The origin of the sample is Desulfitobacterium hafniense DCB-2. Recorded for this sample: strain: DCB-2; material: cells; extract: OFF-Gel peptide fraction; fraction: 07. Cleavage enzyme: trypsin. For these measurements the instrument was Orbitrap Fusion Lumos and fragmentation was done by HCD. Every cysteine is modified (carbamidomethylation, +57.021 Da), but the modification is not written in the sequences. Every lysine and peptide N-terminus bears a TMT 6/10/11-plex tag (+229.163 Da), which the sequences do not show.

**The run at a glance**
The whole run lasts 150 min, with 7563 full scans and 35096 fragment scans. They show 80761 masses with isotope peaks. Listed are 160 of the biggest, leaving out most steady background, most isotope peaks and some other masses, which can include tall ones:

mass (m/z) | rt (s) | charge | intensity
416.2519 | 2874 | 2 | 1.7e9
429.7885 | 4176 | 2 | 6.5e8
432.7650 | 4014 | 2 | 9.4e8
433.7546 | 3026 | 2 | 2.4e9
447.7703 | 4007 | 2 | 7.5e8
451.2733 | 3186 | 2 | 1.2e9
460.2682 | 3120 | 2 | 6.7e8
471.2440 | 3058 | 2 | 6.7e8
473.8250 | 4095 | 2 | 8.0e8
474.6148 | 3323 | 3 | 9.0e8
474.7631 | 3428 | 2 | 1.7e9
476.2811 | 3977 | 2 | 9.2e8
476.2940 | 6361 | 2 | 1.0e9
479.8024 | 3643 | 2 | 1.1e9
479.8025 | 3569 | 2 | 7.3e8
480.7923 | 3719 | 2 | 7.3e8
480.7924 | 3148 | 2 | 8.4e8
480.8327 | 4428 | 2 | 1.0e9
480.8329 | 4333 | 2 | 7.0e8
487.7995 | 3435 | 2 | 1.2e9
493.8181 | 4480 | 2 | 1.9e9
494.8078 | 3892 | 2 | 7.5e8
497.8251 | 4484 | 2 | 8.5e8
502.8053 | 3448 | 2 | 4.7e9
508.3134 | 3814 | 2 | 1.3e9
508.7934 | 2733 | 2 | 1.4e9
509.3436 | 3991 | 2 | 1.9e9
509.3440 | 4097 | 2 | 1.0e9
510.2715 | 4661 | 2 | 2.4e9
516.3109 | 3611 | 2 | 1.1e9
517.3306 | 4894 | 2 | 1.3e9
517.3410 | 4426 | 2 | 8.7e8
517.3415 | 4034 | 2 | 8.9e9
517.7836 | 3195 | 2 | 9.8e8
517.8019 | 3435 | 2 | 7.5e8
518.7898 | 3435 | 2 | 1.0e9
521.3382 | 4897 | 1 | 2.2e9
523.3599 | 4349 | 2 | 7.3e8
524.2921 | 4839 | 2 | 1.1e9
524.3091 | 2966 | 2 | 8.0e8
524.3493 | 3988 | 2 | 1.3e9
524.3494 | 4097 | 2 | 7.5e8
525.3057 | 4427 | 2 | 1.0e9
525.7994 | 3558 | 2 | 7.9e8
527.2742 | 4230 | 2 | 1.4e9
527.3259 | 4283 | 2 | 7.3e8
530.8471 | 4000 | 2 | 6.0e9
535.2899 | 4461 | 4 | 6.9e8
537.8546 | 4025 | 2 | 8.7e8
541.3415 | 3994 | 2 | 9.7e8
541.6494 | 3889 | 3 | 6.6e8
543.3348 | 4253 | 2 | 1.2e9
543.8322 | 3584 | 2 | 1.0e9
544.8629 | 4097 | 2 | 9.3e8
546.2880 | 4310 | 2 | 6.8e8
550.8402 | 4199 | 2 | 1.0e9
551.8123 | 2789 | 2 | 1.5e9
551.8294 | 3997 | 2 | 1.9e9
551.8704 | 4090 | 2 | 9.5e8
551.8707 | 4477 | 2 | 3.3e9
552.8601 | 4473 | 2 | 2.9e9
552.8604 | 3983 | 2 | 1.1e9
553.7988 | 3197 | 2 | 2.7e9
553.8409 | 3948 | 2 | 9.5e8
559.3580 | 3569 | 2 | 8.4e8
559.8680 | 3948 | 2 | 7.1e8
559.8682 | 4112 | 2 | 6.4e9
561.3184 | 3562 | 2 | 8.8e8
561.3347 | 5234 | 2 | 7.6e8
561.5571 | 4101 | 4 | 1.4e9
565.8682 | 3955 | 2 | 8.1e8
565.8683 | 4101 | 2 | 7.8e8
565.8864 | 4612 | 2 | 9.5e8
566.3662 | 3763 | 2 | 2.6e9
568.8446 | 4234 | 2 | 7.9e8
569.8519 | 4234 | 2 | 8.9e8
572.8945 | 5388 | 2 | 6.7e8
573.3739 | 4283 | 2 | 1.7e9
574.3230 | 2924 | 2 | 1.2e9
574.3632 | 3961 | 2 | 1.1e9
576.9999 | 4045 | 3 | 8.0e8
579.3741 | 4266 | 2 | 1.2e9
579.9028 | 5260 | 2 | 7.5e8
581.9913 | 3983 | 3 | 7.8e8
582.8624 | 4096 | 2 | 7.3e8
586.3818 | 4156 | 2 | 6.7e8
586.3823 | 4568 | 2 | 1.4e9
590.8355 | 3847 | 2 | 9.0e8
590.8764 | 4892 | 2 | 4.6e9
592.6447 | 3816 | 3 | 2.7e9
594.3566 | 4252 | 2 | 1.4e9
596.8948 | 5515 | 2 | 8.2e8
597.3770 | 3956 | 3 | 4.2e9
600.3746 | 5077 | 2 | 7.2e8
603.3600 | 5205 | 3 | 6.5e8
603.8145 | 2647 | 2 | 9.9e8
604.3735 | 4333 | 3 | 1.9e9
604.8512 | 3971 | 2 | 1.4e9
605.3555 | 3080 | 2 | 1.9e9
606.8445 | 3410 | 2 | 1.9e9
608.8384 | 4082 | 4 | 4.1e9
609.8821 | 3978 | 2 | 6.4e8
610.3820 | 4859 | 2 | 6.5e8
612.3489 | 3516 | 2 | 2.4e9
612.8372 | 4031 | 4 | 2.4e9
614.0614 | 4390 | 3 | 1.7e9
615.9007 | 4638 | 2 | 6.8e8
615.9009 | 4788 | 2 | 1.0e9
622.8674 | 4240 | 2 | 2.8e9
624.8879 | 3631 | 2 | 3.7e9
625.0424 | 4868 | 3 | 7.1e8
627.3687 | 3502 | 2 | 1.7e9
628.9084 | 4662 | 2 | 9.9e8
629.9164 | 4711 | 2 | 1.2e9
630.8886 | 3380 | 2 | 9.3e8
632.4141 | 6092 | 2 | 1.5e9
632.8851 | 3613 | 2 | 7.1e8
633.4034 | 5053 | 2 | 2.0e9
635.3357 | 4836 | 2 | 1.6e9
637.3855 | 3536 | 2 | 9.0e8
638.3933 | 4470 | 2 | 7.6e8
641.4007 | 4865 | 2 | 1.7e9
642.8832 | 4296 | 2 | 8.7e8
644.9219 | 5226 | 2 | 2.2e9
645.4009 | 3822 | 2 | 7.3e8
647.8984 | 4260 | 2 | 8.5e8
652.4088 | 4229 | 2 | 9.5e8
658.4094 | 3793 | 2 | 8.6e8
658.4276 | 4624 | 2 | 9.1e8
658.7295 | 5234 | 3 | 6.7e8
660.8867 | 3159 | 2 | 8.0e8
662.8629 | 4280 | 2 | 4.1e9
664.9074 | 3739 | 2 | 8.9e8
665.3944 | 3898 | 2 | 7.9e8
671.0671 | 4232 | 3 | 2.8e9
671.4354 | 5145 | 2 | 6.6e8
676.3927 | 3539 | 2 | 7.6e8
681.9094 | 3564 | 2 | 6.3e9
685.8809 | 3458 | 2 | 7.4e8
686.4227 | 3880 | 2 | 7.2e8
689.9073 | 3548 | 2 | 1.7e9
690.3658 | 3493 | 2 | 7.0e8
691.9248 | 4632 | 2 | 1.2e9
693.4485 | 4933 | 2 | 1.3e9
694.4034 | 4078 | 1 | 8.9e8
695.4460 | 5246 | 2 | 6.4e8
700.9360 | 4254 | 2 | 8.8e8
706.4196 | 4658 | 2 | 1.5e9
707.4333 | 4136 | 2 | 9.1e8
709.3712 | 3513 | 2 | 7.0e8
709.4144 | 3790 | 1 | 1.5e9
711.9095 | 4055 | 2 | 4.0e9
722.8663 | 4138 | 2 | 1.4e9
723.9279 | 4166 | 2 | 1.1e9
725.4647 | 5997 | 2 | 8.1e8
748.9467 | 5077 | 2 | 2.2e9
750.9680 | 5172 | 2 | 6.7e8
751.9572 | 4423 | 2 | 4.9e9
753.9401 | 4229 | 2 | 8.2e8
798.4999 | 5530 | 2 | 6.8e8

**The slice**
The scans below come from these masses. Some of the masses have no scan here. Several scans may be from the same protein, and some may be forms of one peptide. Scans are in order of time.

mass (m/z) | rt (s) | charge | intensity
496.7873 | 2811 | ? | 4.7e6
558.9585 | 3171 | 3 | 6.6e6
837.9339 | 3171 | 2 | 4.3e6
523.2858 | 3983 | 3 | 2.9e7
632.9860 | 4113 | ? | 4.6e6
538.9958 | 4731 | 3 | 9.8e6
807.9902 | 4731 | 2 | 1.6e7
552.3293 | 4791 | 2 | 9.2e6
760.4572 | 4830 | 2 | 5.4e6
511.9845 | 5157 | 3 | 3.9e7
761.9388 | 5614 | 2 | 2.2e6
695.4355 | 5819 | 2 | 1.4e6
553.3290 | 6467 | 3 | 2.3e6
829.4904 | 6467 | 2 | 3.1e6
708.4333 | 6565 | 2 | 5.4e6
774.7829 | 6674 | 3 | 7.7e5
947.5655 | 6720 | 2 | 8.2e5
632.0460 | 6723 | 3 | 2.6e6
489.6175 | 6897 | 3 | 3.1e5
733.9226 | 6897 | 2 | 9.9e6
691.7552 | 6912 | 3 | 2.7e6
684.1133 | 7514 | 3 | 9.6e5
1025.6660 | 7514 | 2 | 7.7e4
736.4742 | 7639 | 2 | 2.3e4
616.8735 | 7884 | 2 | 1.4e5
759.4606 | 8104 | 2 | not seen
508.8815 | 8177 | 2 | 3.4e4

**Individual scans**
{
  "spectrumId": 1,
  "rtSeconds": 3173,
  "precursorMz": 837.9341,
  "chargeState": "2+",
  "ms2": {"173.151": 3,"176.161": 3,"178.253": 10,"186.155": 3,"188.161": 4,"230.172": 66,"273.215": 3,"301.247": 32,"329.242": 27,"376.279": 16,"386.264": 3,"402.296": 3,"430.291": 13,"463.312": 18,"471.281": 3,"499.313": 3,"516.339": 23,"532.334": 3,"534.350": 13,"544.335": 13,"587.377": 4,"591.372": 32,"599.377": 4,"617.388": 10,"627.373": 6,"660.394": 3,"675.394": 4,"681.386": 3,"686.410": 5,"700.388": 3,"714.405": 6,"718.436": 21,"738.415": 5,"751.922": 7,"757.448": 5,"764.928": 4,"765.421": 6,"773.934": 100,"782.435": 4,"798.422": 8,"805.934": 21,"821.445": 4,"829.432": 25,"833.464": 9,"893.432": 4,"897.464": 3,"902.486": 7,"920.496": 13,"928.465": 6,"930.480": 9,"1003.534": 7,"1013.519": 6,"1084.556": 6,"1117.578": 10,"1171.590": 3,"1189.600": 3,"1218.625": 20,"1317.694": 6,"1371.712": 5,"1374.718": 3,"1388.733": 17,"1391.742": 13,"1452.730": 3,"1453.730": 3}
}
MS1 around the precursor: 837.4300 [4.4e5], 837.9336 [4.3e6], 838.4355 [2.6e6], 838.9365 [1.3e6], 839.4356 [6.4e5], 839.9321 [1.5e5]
Fragment annotation: {"whole tag": 230.172, "a1": 301.247, "b1": 329.242, "y1": 376.279, "a2": 402.296, "b2": 430.291, "y2": 463.312, "a3": 516.339, "y3": 534.350, "b3": 544.335, "y4-CH4SO": 617.388, "b4-CH4SO": 627.373, "y4": 681.386, "b5-CH4SO": 714.405, "y5-CH4SO": 718.436, "y5": 782.435, "parent-CH4SO²⁺": 805.934, "b6-CH4SO": 829.432, "y6-CH4SO": 833.464, "b6": 893.432, "y6": 897.464, "y7-CH4SO": 920.496, "b7-CH4SO": 930.480}
Call: VTNM(+15.99)SDTM(+15.99)ASK, 99%
From: S-layer domain protein (Dhaf_0491, B8FU09)

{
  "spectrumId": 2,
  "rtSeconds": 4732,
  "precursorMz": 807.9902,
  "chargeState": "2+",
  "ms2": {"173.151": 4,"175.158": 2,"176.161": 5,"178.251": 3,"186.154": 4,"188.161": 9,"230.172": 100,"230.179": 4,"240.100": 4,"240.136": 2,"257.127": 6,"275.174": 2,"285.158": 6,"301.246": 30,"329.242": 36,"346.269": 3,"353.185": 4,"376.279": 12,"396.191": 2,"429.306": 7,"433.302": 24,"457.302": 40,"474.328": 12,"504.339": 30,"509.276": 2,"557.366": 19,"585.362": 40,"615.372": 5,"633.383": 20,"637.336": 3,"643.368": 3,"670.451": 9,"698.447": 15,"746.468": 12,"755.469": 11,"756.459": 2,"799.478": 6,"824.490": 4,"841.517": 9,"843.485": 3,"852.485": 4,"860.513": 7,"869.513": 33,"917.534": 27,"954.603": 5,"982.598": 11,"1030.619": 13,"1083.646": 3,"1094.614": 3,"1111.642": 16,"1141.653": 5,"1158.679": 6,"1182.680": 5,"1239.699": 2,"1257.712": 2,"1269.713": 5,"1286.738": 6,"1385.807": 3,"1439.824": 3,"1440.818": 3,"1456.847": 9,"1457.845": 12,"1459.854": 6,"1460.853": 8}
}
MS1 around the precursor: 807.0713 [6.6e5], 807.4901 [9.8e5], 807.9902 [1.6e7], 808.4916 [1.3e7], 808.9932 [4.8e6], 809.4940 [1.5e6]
Fragment annotation: {"whole tag": 230.172, "int. QQ": 257.127, "int. LGN": 285.158, "a1": 301.246, "b1": 329.242, "y1": 376.279, "a2": 429.306, "y2": 433.302, "b2": 457.302, "y3": 504.339, "a3": 557.366, "b3": 585.362, "y4-H2O": 615.372, "y4": 633.383, "a4": 670.451, "b4": 698.447, "y5": 746.468, "b5": 755.469, "parent-NH3²⁺": 799.478, "a6": 841.517, "y6-NH3": 843.485, "b6-NH3": 852.485, "y6": 860.513, "b6": 869.513, "y7": 917.534, "a7": 954.603, "b7": 982.598, "y8": 1030.619, "a8": 1083.646, "b8-NH3": 1094.614, "b8": 1111.642, "y9-NH3": 1141.653, "y9": 1158.679, "b9": 1182.680, "b10": 1239.699, "y10-NH3": 1269.713, "y10": 1286.738}
Call: VQQLGNIEAGK, 99%
From: S-layer domain protein (Dhaf_0491, B8FU09)

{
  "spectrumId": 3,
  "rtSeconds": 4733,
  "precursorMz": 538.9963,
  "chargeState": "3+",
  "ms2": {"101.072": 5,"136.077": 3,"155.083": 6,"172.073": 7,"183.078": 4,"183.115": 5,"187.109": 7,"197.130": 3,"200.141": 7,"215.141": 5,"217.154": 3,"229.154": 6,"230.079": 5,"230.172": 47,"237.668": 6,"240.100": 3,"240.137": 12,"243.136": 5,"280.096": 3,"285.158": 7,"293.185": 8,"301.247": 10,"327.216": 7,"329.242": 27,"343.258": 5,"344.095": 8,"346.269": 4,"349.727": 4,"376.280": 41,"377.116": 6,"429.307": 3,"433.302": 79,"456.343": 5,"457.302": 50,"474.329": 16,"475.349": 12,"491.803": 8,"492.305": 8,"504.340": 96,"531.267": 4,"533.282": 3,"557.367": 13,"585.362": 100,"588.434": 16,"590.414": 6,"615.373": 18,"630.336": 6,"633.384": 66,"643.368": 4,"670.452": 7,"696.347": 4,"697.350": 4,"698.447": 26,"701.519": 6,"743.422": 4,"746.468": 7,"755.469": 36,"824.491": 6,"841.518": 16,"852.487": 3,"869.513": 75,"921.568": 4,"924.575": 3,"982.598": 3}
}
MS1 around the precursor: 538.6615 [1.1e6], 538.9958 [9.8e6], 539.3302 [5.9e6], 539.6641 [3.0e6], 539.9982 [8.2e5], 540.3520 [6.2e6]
The same neutral mass as scan 2, in a different charge state and at about the same time. The peaks in common include that scan's b5, b6, b7, y1, y2, y3, y4 and y5.
Fragment annotation: {"Imm-Q": 101.072, "int. GN": 172.073, "int. IE-CO": 215.141, "y2²⁺": 217.154, "whole tag": 230.172, "int. IE": 243.136, "int. LGN": 285.158, "a1": 301.247, "b1": 329.242, "y1": 376.280, "a2": 429.307, "y2": 433.302, "b2": 457.302, "y3": 504.340, "a3": 557.367, "b3": 585.362, "y4-H2O": 615.373, "y4": 633.384, "a4": 670.452, "b4": 698.447, "y5": 746.468, "b5": 755.469, "a6": 841.518, "b6-NH3": 852.487, "b6": 869.513, "b7": 982.598}
Call: VQQLGNIEAGK, 99%
From: S-layer domain protein (Dhaf_0491, B8FU09)

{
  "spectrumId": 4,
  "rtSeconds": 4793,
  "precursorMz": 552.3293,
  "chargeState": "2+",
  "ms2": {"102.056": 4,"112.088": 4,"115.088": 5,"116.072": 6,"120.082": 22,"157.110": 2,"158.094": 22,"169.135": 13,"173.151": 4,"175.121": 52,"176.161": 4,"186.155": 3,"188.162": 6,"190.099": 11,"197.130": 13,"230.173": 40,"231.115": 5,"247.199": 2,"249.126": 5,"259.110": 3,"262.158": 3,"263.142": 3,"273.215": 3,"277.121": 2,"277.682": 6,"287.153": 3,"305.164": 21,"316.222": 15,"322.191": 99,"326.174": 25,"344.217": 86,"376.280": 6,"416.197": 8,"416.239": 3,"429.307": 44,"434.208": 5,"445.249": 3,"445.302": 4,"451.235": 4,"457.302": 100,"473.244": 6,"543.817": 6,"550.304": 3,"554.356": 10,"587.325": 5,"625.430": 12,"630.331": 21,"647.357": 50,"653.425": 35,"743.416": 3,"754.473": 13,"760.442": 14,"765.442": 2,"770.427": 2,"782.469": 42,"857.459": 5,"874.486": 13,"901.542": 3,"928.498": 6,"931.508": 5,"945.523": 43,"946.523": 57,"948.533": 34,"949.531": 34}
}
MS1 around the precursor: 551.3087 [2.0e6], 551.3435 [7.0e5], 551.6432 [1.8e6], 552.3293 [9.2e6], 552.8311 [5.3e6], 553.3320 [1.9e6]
Fragment annotation: {"Imm-E": 102.056, "Imm-R-NH3": 112.088, "Imm-F": 120.082, "y1-H2O": 157.110, "y1-NH3": 158.094, "int. PV-CO": 169.135, "y1": 175.121, "int. PV": 197.130, "whole tag": 230.173, "int. EF-CO": 249.126, "int. EF-H2O": 259.110, "int. EF": 277.121, "y2-NH3": 305.164, "a1": 316.222, "y2": 322.191, "int. PVE": 326.174, "b1": 344.217, "a2": 429.307, "y3-NH3": 434.208, "y3": 451.235, "b2": 457.302, "int. PVEF": 473.244, "parent-NH3²⁺": 543.817, "y4": 550.304, "b3": 554.356, "a4": 625.430, "y5-NH3": 630.331, "y5": 647.357, "b4": 653.425, "y6-NH3": 743.416, "a5": 754.473, "y6": 760.442, "b5-NH3": 765.442, "b5": 782.469}
Call: NIPVEFR, 99%
From: MgtC/SapB transporter (Dhaf_2643, B8FW57)

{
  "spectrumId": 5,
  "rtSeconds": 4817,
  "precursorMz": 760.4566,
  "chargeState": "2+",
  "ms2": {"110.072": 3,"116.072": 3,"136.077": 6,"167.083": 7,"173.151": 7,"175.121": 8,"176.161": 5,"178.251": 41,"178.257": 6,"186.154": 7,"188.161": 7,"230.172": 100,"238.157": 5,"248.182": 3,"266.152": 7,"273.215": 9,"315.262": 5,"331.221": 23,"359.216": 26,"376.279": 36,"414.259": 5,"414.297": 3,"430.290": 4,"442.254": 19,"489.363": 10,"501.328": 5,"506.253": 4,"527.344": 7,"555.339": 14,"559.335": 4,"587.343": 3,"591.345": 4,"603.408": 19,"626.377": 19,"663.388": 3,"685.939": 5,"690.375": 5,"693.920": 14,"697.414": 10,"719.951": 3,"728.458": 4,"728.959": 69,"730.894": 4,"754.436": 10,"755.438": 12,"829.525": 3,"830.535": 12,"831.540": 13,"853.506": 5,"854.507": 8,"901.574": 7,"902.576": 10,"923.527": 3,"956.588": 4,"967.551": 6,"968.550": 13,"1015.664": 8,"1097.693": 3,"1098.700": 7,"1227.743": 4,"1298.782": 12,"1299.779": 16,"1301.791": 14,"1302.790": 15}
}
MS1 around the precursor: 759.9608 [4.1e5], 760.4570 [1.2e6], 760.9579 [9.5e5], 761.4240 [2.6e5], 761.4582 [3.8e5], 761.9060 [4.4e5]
Fragment annotation: {"whole tag": 230.172, "a1": 331.221, "b1": 359.216, "y1": 376.279, "b2-CH4SO": 442.254, "y2": 489.363, "b2": 506.253, "b3-CH4SO": 555.339, "a3": 591.345, "y3": 603.408, "b4-CH4SO": 626.377, "b4": 690.375, "b5-CH4SO": 697.414, "parent-CH4SO²⁺": 728.458, "b6-CH4SO": 754.436, "y6": 830.535, "y6 13C": 831.540, "b7-CH4SO": 853.506, "y7": 901.574, "b8-CH4SO": 967.551, "y9-CH4SO": 1097.693}
Call: EM(+15.99)LAAGVNLK, 99%
From: Beta-lactamase domain protein (Dhaf_1135, B8FZX1)

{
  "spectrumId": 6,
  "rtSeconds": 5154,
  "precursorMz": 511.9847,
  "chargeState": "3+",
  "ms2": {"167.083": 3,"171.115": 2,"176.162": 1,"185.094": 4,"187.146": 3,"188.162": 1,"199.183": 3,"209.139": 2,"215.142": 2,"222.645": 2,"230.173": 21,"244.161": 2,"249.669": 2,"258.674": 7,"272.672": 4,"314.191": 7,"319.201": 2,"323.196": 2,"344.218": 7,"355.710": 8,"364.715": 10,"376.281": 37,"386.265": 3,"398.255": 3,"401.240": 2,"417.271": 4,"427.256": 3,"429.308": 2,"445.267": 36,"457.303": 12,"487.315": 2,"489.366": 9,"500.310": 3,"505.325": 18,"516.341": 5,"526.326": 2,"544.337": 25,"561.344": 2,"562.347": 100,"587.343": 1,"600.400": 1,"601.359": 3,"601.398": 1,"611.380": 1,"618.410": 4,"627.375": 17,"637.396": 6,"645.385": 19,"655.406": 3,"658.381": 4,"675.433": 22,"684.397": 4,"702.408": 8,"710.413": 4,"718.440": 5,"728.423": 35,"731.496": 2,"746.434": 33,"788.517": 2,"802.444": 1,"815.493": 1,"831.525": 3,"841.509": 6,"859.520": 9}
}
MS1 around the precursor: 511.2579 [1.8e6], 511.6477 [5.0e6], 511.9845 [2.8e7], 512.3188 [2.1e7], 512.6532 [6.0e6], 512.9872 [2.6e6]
Fragment annotation: {"int. IG": 171.115, "int. TL-CO": 187.146, "int. TL": 215.142, "whole tag": 230.173, "y2-H2O²⁺": 244.161, "y3-H2O²⁺": 272.672, "b1": 344.218, "y1": 376.281, "a2": 417.271, "b2-H2O": 427.256, "b2": 445.267, "y2-H2O": 487.315, "y2": 505.325, "a3": 516.341, "b3-H2O": 526.326, "b3": 544.337, "y3": 562.347, "b4-H2O": 627.375, "b4": 645.385, "y4": 675.433, "a5": 718.440, "b5-H2O": 728.423, "b5": 746.434, "y5": 788.517, "a6": 831.525, "b6-H2O": 841.509, "b6": 859.520}
Call: NTVTTLIGEK, 99%
From: Precorrin-2 C20-methyltransferase (Dhaf_1297, B8G235)

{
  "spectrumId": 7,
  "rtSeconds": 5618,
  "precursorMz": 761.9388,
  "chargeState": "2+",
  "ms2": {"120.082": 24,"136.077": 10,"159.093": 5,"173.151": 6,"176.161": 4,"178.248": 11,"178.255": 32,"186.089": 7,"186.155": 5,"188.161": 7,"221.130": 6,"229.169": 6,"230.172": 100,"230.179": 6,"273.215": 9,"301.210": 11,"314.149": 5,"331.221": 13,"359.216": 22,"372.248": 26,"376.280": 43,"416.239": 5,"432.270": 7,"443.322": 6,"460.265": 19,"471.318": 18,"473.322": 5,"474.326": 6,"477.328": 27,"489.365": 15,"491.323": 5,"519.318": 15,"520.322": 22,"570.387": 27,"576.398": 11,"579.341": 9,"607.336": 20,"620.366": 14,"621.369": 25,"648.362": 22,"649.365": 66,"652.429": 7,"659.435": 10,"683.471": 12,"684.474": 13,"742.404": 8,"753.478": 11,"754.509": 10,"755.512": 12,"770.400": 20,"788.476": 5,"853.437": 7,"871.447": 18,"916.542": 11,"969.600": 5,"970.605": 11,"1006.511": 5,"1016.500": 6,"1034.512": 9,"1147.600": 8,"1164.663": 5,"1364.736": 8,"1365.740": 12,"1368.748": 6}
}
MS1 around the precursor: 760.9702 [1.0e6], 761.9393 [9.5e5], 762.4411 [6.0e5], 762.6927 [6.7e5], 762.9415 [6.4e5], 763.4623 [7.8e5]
Fragment annotation: {"Imm-F": 120.082, "Imm-Y": 136.077, "whole tag": 230.172, "a1": 331.221, "b1": 359.216, "y1": 376.280, "a2": 432.270, "b2": 460.265, "y2": 489.365, "a3": 579.341, "b3": 607.336, "y3": 652.429, "a4": 742.404, "y4": 753.478, "b4": 770.400, "b5-H2O": 853.437, "b5": 871.447, "y5": 916.542, "b6-H2O": 1016.500, "b6": 1034.512, "b7": 1147.600, "y7": 1164.663}
Call: ETFYTYLK, 99%
From: Peptidoglycan glycosyltransferase (Dhaf_2771, B8FX76)

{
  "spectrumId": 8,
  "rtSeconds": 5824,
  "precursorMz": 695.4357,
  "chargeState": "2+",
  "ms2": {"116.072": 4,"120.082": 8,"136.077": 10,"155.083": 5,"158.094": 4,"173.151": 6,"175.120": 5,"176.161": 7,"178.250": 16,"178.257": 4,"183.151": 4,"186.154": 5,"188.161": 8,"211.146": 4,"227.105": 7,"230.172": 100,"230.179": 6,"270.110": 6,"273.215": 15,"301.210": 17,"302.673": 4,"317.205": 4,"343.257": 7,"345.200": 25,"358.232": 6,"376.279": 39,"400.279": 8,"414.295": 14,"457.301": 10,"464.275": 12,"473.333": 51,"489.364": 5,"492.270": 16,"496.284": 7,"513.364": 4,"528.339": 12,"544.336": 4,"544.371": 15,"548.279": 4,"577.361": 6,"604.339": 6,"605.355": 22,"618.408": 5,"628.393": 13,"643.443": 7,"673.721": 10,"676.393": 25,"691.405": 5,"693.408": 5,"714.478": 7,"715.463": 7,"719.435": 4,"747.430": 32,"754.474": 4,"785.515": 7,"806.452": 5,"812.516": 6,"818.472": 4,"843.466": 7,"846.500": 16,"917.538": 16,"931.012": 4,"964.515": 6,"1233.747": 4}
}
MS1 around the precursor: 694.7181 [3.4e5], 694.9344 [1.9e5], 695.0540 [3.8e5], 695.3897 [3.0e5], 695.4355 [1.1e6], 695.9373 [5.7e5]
Fragment annotation: {"Imm-F": 120.082, "whole tag": 230.172, "a1": 317.205, "b1": 345.200, "y1": 376.279, "a2": 464.275, "y2": 473.333, "b2": 492.270, "y3": 544.371, "a3": 577.361, "b3": 605.355, "y4": 643.443, "b4": 676.393, "y5": 714.478, "a5": 719.435, "b5": 747.430, "y6": 785.515, "b6": 846.500, "b7": 917.538}
Call: DFLAAVAPK, 99%
From: Beta-lactamase domain protein (Dhaf_1135, B8FZX1)

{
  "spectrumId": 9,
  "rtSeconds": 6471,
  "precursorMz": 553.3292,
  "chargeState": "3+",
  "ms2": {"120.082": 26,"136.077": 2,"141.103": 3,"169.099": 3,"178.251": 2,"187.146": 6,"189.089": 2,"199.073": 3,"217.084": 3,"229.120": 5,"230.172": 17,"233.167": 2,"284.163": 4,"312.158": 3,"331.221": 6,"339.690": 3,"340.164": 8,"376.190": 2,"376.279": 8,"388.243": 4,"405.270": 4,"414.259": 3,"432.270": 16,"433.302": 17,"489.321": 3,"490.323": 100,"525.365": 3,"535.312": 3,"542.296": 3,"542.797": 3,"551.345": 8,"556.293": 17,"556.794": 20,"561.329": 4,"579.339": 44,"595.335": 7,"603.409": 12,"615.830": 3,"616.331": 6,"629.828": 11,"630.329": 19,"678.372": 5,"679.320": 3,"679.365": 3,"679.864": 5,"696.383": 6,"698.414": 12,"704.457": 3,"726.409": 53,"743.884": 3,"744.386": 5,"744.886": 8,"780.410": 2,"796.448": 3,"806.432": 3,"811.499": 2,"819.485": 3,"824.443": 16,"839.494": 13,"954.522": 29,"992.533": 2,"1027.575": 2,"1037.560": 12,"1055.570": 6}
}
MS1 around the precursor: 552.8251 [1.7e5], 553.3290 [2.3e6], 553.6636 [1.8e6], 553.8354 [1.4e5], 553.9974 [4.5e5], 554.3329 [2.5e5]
Fragment annotation: {"Imm-F": 120.082, "int. DT-CO": 189.089, "int. DT-H2O": 199.073, "int. DT": 217.084, "int. LD": 229.120, "whole tag": 230.172, "b1": 331.221, "int. FLD": 376.190, "y1": 376.279, "b2-H2O": 414.259, "b2": 432.270, "y2": 433.302, "y3": 490.323, "a3": 551.345, "b3-H2O": 561.329, "b3": 579.339, "y4": 603.409, "a4": 698.414, "y5": 704.457, "b4": 726.409, "a5": 811.499, "y6": 819.485, "b5": 839.494, "b6": 954.522, "a7": 1027.575, "b7-H2O": 1037.560, "b7": 1055.570}
Call: TTFFLDTIGGK, 99%
From: S-layer domain protein (Dhaf_0491, B8FU09)

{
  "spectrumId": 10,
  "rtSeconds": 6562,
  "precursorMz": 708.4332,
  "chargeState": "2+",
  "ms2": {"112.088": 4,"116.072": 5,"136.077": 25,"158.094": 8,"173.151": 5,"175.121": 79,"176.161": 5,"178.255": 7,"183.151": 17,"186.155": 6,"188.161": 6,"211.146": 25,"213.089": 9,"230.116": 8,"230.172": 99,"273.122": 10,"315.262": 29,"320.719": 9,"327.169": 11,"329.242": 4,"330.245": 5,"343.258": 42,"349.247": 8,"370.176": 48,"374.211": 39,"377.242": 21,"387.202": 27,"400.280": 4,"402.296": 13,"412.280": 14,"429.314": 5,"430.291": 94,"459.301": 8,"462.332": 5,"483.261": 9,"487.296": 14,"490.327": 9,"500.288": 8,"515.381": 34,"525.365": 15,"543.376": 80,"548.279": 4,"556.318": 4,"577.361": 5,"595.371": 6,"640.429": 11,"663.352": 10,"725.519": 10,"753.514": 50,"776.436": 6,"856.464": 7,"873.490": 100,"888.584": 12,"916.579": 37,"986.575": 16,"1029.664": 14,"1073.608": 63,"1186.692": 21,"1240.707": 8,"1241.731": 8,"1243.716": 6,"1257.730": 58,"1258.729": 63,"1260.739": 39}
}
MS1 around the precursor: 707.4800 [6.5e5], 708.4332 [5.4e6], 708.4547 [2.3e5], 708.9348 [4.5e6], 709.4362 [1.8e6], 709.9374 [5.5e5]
Fragment annotation: {"Imm-R-NH3": 112.088, "Imm-Y": 136.077, "y1-NH3": 158.094, "y1": 175.121, "int. IP-CO": 183.151, "int. IP": 211.146, "int. PD": 213.089, "whole tag": 230.172, "y2-NH3": 273.122, "a1": 315.262, "b1": 343.258, "y3-NH3": 370.176, "int. PIY": 374.211, "y3": 387.202, "a2": 402.296, "b2-H2O": 412.280, "b2": 430.291, "y4-NH3": 483.261, "int. IPIY": 487.296, "y4": 500.288, "a3": 515.381, "b3-H2O": 525.365, "b3": 543.376, "b4": 640.429, "y5": 663.352, "a5": 725.519, "b5": 753.514, "y6": 776.436, "y7-NH3": 856.464, "y7": 873.490, "a6": 888.584, "b6": 916.579, "y8": 986.575, "b7": 1029.664, "y9": 1073.608}
Call: LSIPIYLPDR, 99%
From: S-layer domain protein (Dhaf_0491, B8FU09)

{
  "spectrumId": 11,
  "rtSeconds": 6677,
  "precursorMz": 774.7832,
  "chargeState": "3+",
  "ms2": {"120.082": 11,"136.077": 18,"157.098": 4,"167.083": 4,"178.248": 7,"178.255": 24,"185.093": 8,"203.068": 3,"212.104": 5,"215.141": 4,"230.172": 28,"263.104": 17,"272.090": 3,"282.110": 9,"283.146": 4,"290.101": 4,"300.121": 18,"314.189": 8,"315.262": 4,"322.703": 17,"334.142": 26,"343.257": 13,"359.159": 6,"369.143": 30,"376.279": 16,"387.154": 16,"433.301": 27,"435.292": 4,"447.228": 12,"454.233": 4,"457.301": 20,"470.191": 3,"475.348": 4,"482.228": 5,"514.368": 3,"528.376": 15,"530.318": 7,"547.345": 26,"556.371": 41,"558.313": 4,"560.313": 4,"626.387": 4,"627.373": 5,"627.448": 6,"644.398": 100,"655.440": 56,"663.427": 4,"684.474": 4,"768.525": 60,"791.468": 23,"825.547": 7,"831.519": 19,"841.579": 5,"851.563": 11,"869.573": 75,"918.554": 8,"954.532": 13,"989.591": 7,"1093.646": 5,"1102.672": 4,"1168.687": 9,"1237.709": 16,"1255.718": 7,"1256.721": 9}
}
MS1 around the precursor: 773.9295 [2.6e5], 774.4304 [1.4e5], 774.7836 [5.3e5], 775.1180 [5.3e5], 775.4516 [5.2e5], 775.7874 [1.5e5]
Fragment annotation: {"Imm-F": 120.082, "Imm-Y": 136.077, "int. PS-CO": 157.098, "int. PS-H2O": 167.083, "int. PS": 185.093, "int. SD": 203.068, "int. PN": 212.104, "int. LT": 215.141, "whole tag": 230.172, "int. SDS-H2O": 272.090, "int. PSD-H2O": 282.110, "int. SDS": 290.101, "int. PSD": 300.121, "y4-NH3²⁺": 314.189, "a1": 315.262, "y4²⁺": 322.703, "b1": 343.257, "y1": 376.279, "int. PSDS": 387.154, "y2": 433.301, "b2": 457.301, "a3": 528.376, "y3-NH3": 530.318, "y3": 547.345, "b3": 556.371, "y4-H2O": 626.387, "y4-NH3": 627.373, "a4": 627.448, "y4": 644.398, "b4": 655.440, "b5": 768.525, "y5": 791.468, "a6": 841.579, "b6-H2O": 851.563, "b6": 869.573, "y6": 954.532, "b9": 1168.687, "b10-H2O": 1237.709, "b10": 1255.718, "b10 13C": 1256.721}
Call: INVVLTPSDSIYFPNGK, 99%
From: S-layer domain protein (Dhaf_0491, B8FU09)

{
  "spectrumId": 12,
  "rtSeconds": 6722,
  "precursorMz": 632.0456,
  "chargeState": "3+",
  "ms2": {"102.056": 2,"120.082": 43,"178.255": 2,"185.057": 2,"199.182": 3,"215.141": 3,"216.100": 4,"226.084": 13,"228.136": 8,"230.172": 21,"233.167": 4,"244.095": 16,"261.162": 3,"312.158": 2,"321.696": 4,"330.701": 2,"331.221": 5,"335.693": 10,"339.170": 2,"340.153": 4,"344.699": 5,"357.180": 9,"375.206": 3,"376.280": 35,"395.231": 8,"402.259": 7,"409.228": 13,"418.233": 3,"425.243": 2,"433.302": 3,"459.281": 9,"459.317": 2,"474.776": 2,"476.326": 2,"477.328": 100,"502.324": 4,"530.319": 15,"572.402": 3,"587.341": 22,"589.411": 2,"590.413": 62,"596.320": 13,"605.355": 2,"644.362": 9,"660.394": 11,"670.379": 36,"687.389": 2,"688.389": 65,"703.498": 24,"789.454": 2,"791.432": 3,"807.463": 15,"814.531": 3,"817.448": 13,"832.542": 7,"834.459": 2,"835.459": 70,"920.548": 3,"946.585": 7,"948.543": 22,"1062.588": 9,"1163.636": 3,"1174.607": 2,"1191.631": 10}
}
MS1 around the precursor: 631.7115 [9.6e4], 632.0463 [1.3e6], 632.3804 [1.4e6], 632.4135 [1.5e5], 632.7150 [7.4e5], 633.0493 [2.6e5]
Fragment annotation: {"Imm-E": 102.056, "Imm-F": 120.082, "int. IT": 215.141, "int. NE-CO": 216.100, "int. NE-H2O": 226.084, "int. LN": 228.136, "whole tag": 230.172, "int. FL-CO": 233.167, "int. NE": 244.095, "int. FL": 261.162, "b1": 331.221, "int. LNE-H2O": 339.170, "int. LNE": 357.180, "int. FLN": 375.206, "y1": 376.280, "b2": 402.259, "b3": 459.281, "y2-H2O": 459.317, "y2": 477.328, "a4": 502.324, "b4": 530.319, "y3-H2O": 572.402, "b5": 587.341, "y3": 590.413, "a6": 660.394, "b6-H2O": 670.379, "b6": 688.389, "y4": 703.498, "a7": 807.463, "y5-H2O": 814.531, "b7-H2O": 817.448, "y5": 832.542, "b7": 835.459, "a8": 920.548, "y6": 946.585, "b8": 948.543, "b9": 1062.588, "a10": 1163.636, "b10-NH3": 1174.607, "b10": 1191.631}
Call: TAGAGTFLNELITK, 99%
From: Periplasmic binding protein (Dhaf_3249, B8G1L5)

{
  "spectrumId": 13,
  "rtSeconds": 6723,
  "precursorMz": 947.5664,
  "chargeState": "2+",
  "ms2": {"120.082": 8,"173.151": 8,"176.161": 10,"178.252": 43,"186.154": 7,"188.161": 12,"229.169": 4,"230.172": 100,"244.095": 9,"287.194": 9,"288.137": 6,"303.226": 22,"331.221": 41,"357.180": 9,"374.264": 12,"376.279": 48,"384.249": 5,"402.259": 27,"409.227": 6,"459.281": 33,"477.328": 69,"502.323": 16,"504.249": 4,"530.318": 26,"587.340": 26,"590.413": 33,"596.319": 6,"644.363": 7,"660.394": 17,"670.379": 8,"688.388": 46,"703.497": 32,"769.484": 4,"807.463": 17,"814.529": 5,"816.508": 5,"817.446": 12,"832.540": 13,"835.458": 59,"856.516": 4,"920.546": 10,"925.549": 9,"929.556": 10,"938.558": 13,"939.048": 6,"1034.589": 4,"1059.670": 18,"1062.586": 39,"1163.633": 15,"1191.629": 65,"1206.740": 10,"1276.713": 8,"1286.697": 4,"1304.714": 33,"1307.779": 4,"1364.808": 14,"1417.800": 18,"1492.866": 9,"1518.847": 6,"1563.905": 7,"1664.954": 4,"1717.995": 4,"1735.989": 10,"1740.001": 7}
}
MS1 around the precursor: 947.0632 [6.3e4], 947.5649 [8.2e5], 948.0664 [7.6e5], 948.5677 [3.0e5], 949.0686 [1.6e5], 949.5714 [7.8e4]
The same neutral mass as scan 12, at another charge and at about the same time. The peaks in common include scan 12's b7, b9, b10, y1, y2, y3, y4 and y5.
Fragment annotation: {"Imm-F": 120.082, "whole tag": 230.172, "int. NE": 244.095, "a1": 303.226, "b1": 331.221, "int. LNE": 357.180, "a2": 374.264, "y1": 376.279, "b2-H2O": 384.249, "b2": 402.259, "b3": 459.281, "y2": 477.328, "a4": 502.323, "int. FLNE": 504.249, "b4": 530.318, "b5": 587.340, "y3": 590.413, "a6": 660.394, "b6-H2O": 670.379, "b6": 688.388, "y4": 703.497, "a7": 807.463, "y5-H2O": 814.529, "b7-H2O": 817.446, "y5": 832.540, "b7": 835.458, "y6-NH3": 929.556, "parent-H2O²⁺": 938.558, "parent-NH3²⁺": 939.048, "a9": 1034.589, "y7": 1059.670, "b9": 1062.586, "a10": 1163.633, "b10": 1191.629, "y8": 1206.740, "a11": 1276.713, "b11-H2O": 1286.697, "b11": 1304.714, "y9": 1307.779, "y10": 1364.808, "b12": 1417.800, "y12": 1492.866, "b13": 1518.847, "y13": 1563.905}
Call: TAGAGTFLNELITK, 99%
From: Periplasmic binding protein (Dhaf_3249, B8G1L5)

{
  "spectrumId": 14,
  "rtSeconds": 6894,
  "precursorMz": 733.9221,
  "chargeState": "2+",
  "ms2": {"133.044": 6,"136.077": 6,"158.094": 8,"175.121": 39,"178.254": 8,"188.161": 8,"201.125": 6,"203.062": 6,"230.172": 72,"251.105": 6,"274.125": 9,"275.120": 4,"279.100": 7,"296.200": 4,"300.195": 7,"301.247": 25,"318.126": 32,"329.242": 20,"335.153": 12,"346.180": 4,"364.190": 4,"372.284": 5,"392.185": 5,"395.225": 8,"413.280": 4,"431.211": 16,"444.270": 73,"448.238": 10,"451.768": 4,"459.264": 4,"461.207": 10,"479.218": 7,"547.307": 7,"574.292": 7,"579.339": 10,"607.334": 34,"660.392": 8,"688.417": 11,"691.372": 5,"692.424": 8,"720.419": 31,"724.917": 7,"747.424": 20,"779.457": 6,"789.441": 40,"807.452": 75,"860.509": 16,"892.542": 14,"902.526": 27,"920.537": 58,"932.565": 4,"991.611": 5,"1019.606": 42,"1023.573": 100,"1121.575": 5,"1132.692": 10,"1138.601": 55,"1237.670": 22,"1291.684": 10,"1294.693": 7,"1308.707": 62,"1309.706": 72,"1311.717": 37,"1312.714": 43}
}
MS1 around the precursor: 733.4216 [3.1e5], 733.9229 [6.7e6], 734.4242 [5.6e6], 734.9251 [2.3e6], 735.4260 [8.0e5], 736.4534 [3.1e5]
Fragment annotation: {"Imm-C(cam)": 133.044, "Imm-Y": 136.077, "y1-NH3": 158.094, "y1": 175.121, "int. LS": 201.125, "whole tag": 230.172, "int. DY-CO": 251.105, "int. LC": 274.125, "int. DY": 279.100, "int. SLV": 300.195, "a1": 301.247, "y2-NH3": 318.126, "b1": 329.242, "y2": 335.153, "int. YLS-H2O": 346.180, "int. YLS": 364.190, "int. DYL": 392.185, "int. LSLV": 413.280, "y3-NH3": 431.211, "b2": 444.270, "y3": 448.238, "int. DYLS": 479.218, "y4": 547.307, "a3": 579.339, "b3": 607.334, "y5": 660.392, "a4": 692.424, "b4": 720.419, "parent-H2O²⁺": 724.917, "y6": 747.424, "a5": 779.457, "b5-H2O": 789.441, "b5": 807.452, "y7": 860.509, "a6": 892.542, "b6-H2O": 902.526, "b6": 920.537, "a7": 991.611, "b7": 1019.606, "y8": 1023.573, "y9-NH3": 1121.575, "b8": 1132.692, "y9": 1138.601}
Call: VDYLSLVLCR, 99%
From: Precorrin-2 C20-methyltransferase (Dhaf_1297, B8G235)

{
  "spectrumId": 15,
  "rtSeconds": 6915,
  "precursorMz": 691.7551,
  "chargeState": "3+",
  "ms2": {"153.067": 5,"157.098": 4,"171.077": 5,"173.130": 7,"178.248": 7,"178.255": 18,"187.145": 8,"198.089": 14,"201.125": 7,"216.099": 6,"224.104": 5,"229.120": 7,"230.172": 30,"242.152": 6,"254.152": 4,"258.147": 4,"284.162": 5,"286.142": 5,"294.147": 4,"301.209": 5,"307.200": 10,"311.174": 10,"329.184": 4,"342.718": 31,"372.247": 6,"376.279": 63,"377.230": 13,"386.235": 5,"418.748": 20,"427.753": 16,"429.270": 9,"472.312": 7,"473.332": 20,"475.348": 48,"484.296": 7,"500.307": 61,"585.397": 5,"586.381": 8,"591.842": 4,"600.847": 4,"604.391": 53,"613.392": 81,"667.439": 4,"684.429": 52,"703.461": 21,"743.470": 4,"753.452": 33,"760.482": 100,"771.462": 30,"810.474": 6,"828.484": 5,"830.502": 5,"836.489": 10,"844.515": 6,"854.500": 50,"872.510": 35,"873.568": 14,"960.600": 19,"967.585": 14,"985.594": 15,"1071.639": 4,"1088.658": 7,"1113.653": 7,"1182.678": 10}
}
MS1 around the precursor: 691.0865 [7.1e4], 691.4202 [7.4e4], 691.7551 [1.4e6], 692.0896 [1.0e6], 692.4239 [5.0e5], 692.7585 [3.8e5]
Fragment annotation: {"int. GV": 157.098, "int. SI-CO": 173.130, "int. QS-H2O": 198.089, "int. SI": 201.125, "int. QS": 216.099, "int. VE": 229.120, "whole tag": 230.172, "int. LQ": 242.152, "int. SIG": 258.147, "int. GVE": 286.142, "b1": 301.209, "int. LQS-H2O": 311.174, "int. LQS": 329.184, "b2": 372.247, "y1": 376.279, "b3": 429.270, "a4": 472.312, "y2": 475.348, "b4": 500.307, "a5": 585.397, "y3-H2O": 586.381, "y3": 604.391, "b5": 613.392, "b6": 684.429, "y4": 703.461, "a7": 743.470, "b7-H2O": 753.452, "y5": 760.482, "b7": 771.462, "a8": 844.515, "b8-H2O": 854.500, "b8": 872.510, "y6": 873.568, "y7": 960.600, "b9-H2O": 967.585, "b9": 985.594, "y8-NH3": 1071.639, "y8": 1088.658, "b10": 1113.653, "b11-H2O": 1182.678}
Call: AAGALASTLQSIGVEVK, 99%
From: S-layer domain protein (Dhaf_0491, B8FU09)

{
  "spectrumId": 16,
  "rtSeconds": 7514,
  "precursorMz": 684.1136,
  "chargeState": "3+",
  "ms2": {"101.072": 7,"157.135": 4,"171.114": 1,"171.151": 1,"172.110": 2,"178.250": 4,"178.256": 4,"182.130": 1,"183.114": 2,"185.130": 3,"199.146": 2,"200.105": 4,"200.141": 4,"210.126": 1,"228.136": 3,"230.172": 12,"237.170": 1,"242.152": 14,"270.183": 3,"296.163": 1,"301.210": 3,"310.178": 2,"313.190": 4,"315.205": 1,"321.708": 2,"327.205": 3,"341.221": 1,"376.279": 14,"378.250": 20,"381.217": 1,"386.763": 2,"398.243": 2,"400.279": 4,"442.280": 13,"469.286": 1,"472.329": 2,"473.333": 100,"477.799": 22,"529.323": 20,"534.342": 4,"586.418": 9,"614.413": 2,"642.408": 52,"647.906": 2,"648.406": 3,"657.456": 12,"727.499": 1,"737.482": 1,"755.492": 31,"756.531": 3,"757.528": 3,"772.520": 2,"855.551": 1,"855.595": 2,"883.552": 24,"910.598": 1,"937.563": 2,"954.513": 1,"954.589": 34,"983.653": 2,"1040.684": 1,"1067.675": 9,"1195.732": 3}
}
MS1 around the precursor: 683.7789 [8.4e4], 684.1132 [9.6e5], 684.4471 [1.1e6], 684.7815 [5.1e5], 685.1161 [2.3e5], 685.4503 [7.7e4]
Fragment annotation: {"Imm-Q": 101.072, "int. AI-CO": 157.135, "int. VA": 171.114, "int. VV-CO": 171.151, "int. QA-CO": 172.110, "int. AI": 185.130, "int. VV": 199.146, "int. QA": 200.105, "int. QV-CO": 200.141, "int. QV": 228.136, "whole tag": 230.172, "y2²⁺": 237.170, "int. LQ": 242.152, "int. VVA": 270.183, "b1": 301.210, "int. LQA": 313.190, "int. QVV": 327.205, "int. IQV": 341.221, "y1": 376.279, "int. QVVA": 398.243, "b2": 400.279, "y2": 473.333, "b3": 529.323, "y3": 586.418, "a4": 614.413, "b4": 642.408, "y4": 657.456, "a5": 727.499, "b5-H2O": 737.482, "b5": 755.492, "y5": 756.531, "a6": 855.551, "y6": 855.595, "b6": 883.552, "b7-NH3": 937.563, "b7": 954.589, "y7": 983.653, "b8": 1067.675, "b9": 1195.732}
Call: AVEILQAIQVVAIPK, 99%
From: Precorrin-2 C20-methyltransferase (Dhaf_1297, B8G235)

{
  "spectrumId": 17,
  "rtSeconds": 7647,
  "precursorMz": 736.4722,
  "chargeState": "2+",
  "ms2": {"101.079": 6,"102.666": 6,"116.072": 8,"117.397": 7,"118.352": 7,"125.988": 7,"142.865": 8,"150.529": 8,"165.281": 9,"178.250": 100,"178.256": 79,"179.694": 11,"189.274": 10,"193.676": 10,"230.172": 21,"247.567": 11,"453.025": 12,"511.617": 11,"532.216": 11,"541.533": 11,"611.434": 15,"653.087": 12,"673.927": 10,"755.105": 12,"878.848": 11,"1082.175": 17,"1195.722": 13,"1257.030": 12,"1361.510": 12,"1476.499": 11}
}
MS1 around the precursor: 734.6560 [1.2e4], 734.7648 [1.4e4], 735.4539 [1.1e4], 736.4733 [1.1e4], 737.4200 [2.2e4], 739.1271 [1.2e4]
Fragment annotation: none made
Call: unknown

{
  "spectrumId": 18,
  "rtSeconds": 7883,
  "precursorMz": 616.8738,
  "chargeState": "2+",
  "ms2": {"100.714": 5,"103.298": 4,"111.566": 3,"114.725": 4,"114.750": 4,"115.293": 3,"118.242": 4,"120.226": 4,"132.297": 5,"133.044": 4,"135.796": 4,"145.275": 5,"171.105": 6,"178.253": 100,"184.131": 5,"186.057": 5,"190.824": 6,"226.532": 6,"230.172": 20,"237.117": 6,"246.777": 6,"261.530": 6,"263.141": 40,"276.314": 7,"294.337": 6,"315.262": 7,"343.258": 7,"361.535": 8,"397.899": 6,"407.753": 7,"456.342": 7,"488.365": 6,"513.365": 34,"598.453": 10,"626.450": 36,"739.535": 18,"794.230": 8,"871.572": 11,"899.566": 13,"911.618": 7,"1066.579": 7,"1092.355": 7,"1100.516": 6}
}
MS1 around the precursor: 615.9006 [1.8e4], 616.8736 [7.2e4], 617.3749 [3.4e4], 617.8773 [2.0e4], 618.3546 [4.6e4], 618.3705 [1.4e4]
Fragment annotation: none made
Call: unknown

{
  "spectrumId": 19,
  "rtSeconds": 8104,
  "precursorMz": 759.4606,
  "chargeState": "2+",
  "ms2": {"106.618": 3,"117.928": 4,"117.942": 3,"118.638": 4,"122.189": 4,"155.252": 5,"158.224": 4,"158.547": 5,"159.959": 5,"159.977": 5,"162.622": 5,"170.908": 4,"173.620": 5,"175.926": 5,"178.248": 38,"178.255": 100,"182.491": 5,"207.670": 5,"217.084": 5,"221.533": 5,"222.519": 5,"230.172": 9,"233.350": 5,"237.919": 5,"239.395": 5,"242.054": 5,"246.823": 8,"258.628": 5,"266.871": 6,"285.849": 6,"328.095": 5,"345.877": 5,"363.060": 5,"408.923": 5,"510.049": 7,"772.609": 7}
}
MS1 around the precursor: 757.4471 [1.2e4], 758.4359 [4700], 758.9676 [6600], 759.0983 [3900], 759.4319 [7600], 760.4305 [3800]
Fragment annotation: none made
Call: no peptide assigned

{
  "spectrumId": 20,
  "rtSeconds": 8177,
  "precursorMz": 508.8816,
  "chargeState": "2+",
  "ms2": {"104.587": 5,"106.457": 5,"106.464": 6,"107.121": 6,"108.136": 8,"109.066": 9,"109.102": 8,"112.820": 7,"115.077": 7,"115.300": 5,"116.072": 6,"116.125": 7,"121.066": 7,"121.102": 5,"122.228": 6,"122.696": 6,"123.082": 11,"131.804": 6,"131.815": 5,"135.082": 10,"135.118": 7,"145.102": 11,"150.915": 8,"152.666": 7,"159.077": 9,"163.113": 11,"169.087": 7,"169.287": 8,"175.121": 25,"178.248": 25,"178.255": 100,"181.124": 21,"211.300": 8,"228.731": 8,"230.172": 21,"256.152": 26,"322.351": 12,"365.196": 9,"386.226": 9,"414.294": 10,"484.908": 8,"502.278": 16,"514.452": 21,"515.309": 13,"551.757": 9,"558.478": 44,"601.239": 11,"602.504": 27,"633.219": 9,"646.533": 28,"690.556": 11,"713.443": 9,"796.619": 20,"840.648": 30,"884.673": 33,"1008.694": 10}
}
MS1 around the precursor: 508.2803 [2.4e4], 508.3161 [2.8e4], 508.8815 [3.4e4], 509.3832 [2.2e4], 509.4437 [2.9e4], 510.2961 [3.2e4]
Fragment annotation: none made
Call: unidentified

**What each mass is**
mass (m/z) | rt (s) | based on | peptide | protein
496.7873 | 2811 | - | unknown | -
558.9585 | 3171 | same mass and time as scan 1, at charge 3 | VTNM(+15.99)SDTM(+15.99)ASK | S-layer domain protein (B8FU09)
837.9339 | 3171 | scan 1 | VTNM(+15.99)SDTM(+15.99)ASK | S-layer domain protein (B8FU09)
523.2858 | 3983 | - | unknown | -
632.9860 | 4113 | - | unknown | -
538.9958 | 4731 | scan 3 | VQQLGNIEAGK | S-layer domain protein (B8FU09)
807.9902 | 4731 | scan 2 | VQQLGNIEAGK | S-layer domain protein (B8FU09)
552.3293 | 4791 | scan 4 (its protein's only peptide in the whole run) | NIPVEFR | MgtC/SapB transporter (B8FW57) (rests on one peptide)
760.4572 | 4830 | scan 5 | EM(+15.99)LAAGVNLK | Beta-lactamase domain protein (B8FZX1)
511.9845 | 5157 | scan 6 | NTVTTLIGEK | Precorrin-2 C20-methyltransferase (B8G235)
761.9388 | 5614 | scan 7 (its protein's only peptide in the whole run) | ETFYTYLK | Peptidoglycan glycosyltransferase (B8FX76) (rests on one peptide)
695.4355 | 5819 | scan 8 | DFLAAVAPK | Beta-lactamase domain protein (B8FZX1)
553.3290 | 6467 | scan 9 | TTFFLDTIGGK | S-layer domain protein (B8FU09)
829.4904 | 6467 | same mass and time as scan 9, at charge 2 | TTFFLDTIGGK | S-layer domain protein (B8FU09)
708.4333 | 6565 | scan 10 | LSIPIYLPDR | S-layer domain protein (B8FU09)
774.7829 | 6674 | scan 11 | INVVLTPSDSIYFPNGK | S-layer domain protein (B8FU09)
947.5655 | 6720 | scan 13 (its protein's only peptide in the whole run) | TAGAGTFLNELITK | Periplasmic binding protein (B8G1L5) (rests on one peptide)
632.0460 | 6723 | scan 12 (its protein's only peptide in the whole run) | TAGAGTFLNELITK | Periplasmic binding protein (B8G1L5) (rests on one peptide)
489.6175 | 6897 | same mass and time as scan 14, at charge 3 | VDYLSLVLCR | Precorrin-2 C20-methyltransferase (B8G235)
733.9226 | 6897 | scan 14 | VDYLSLVLCR | Precorrin-2 C20-methyltransferase (B8G235)
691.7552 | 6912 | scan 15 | AAGALASTLQSIGVEVK | S-layer domain protein (B8FU09)
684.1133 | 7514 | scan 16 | AVEILQAIQVVAIPK | Precorrin-2 C20-methyltransferase (B8G235)
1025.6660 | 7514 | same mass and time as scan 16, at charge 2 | AVEILQAIQVVAIPK | Precorrin-2 C20-methyltransferase (B8G235)
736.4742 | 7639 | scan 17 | unknown | -
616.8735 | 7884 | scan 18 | unknown | -
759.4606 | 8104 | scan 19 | unknown | -
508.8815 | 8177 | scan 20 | unknown | -

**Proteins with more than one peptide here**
- Scans 1, 2, 3, 9, 10, 11 and 15: 6 peptides of S-layer domain protein (Dhaf_0491, B8FU09). These scans cover residues 227-237, 319-346, 368-384, 652-661 and 713-723 of its 857 residues.
- Scans 5 and 8: 2 peptides of Beta-lactamase domain protein (Dhaf_1135, B8FZX1). These scans cover residues 227-236 and 254-262 of its 320 residues.
- Scans 6, 14 and 16: 3 peptides of Precorrin-2 C20-methyltransferase (Dhaf_1297, B8G235). These scans cover residues 10-19, 39-53 and 234-243 of its 247 residues.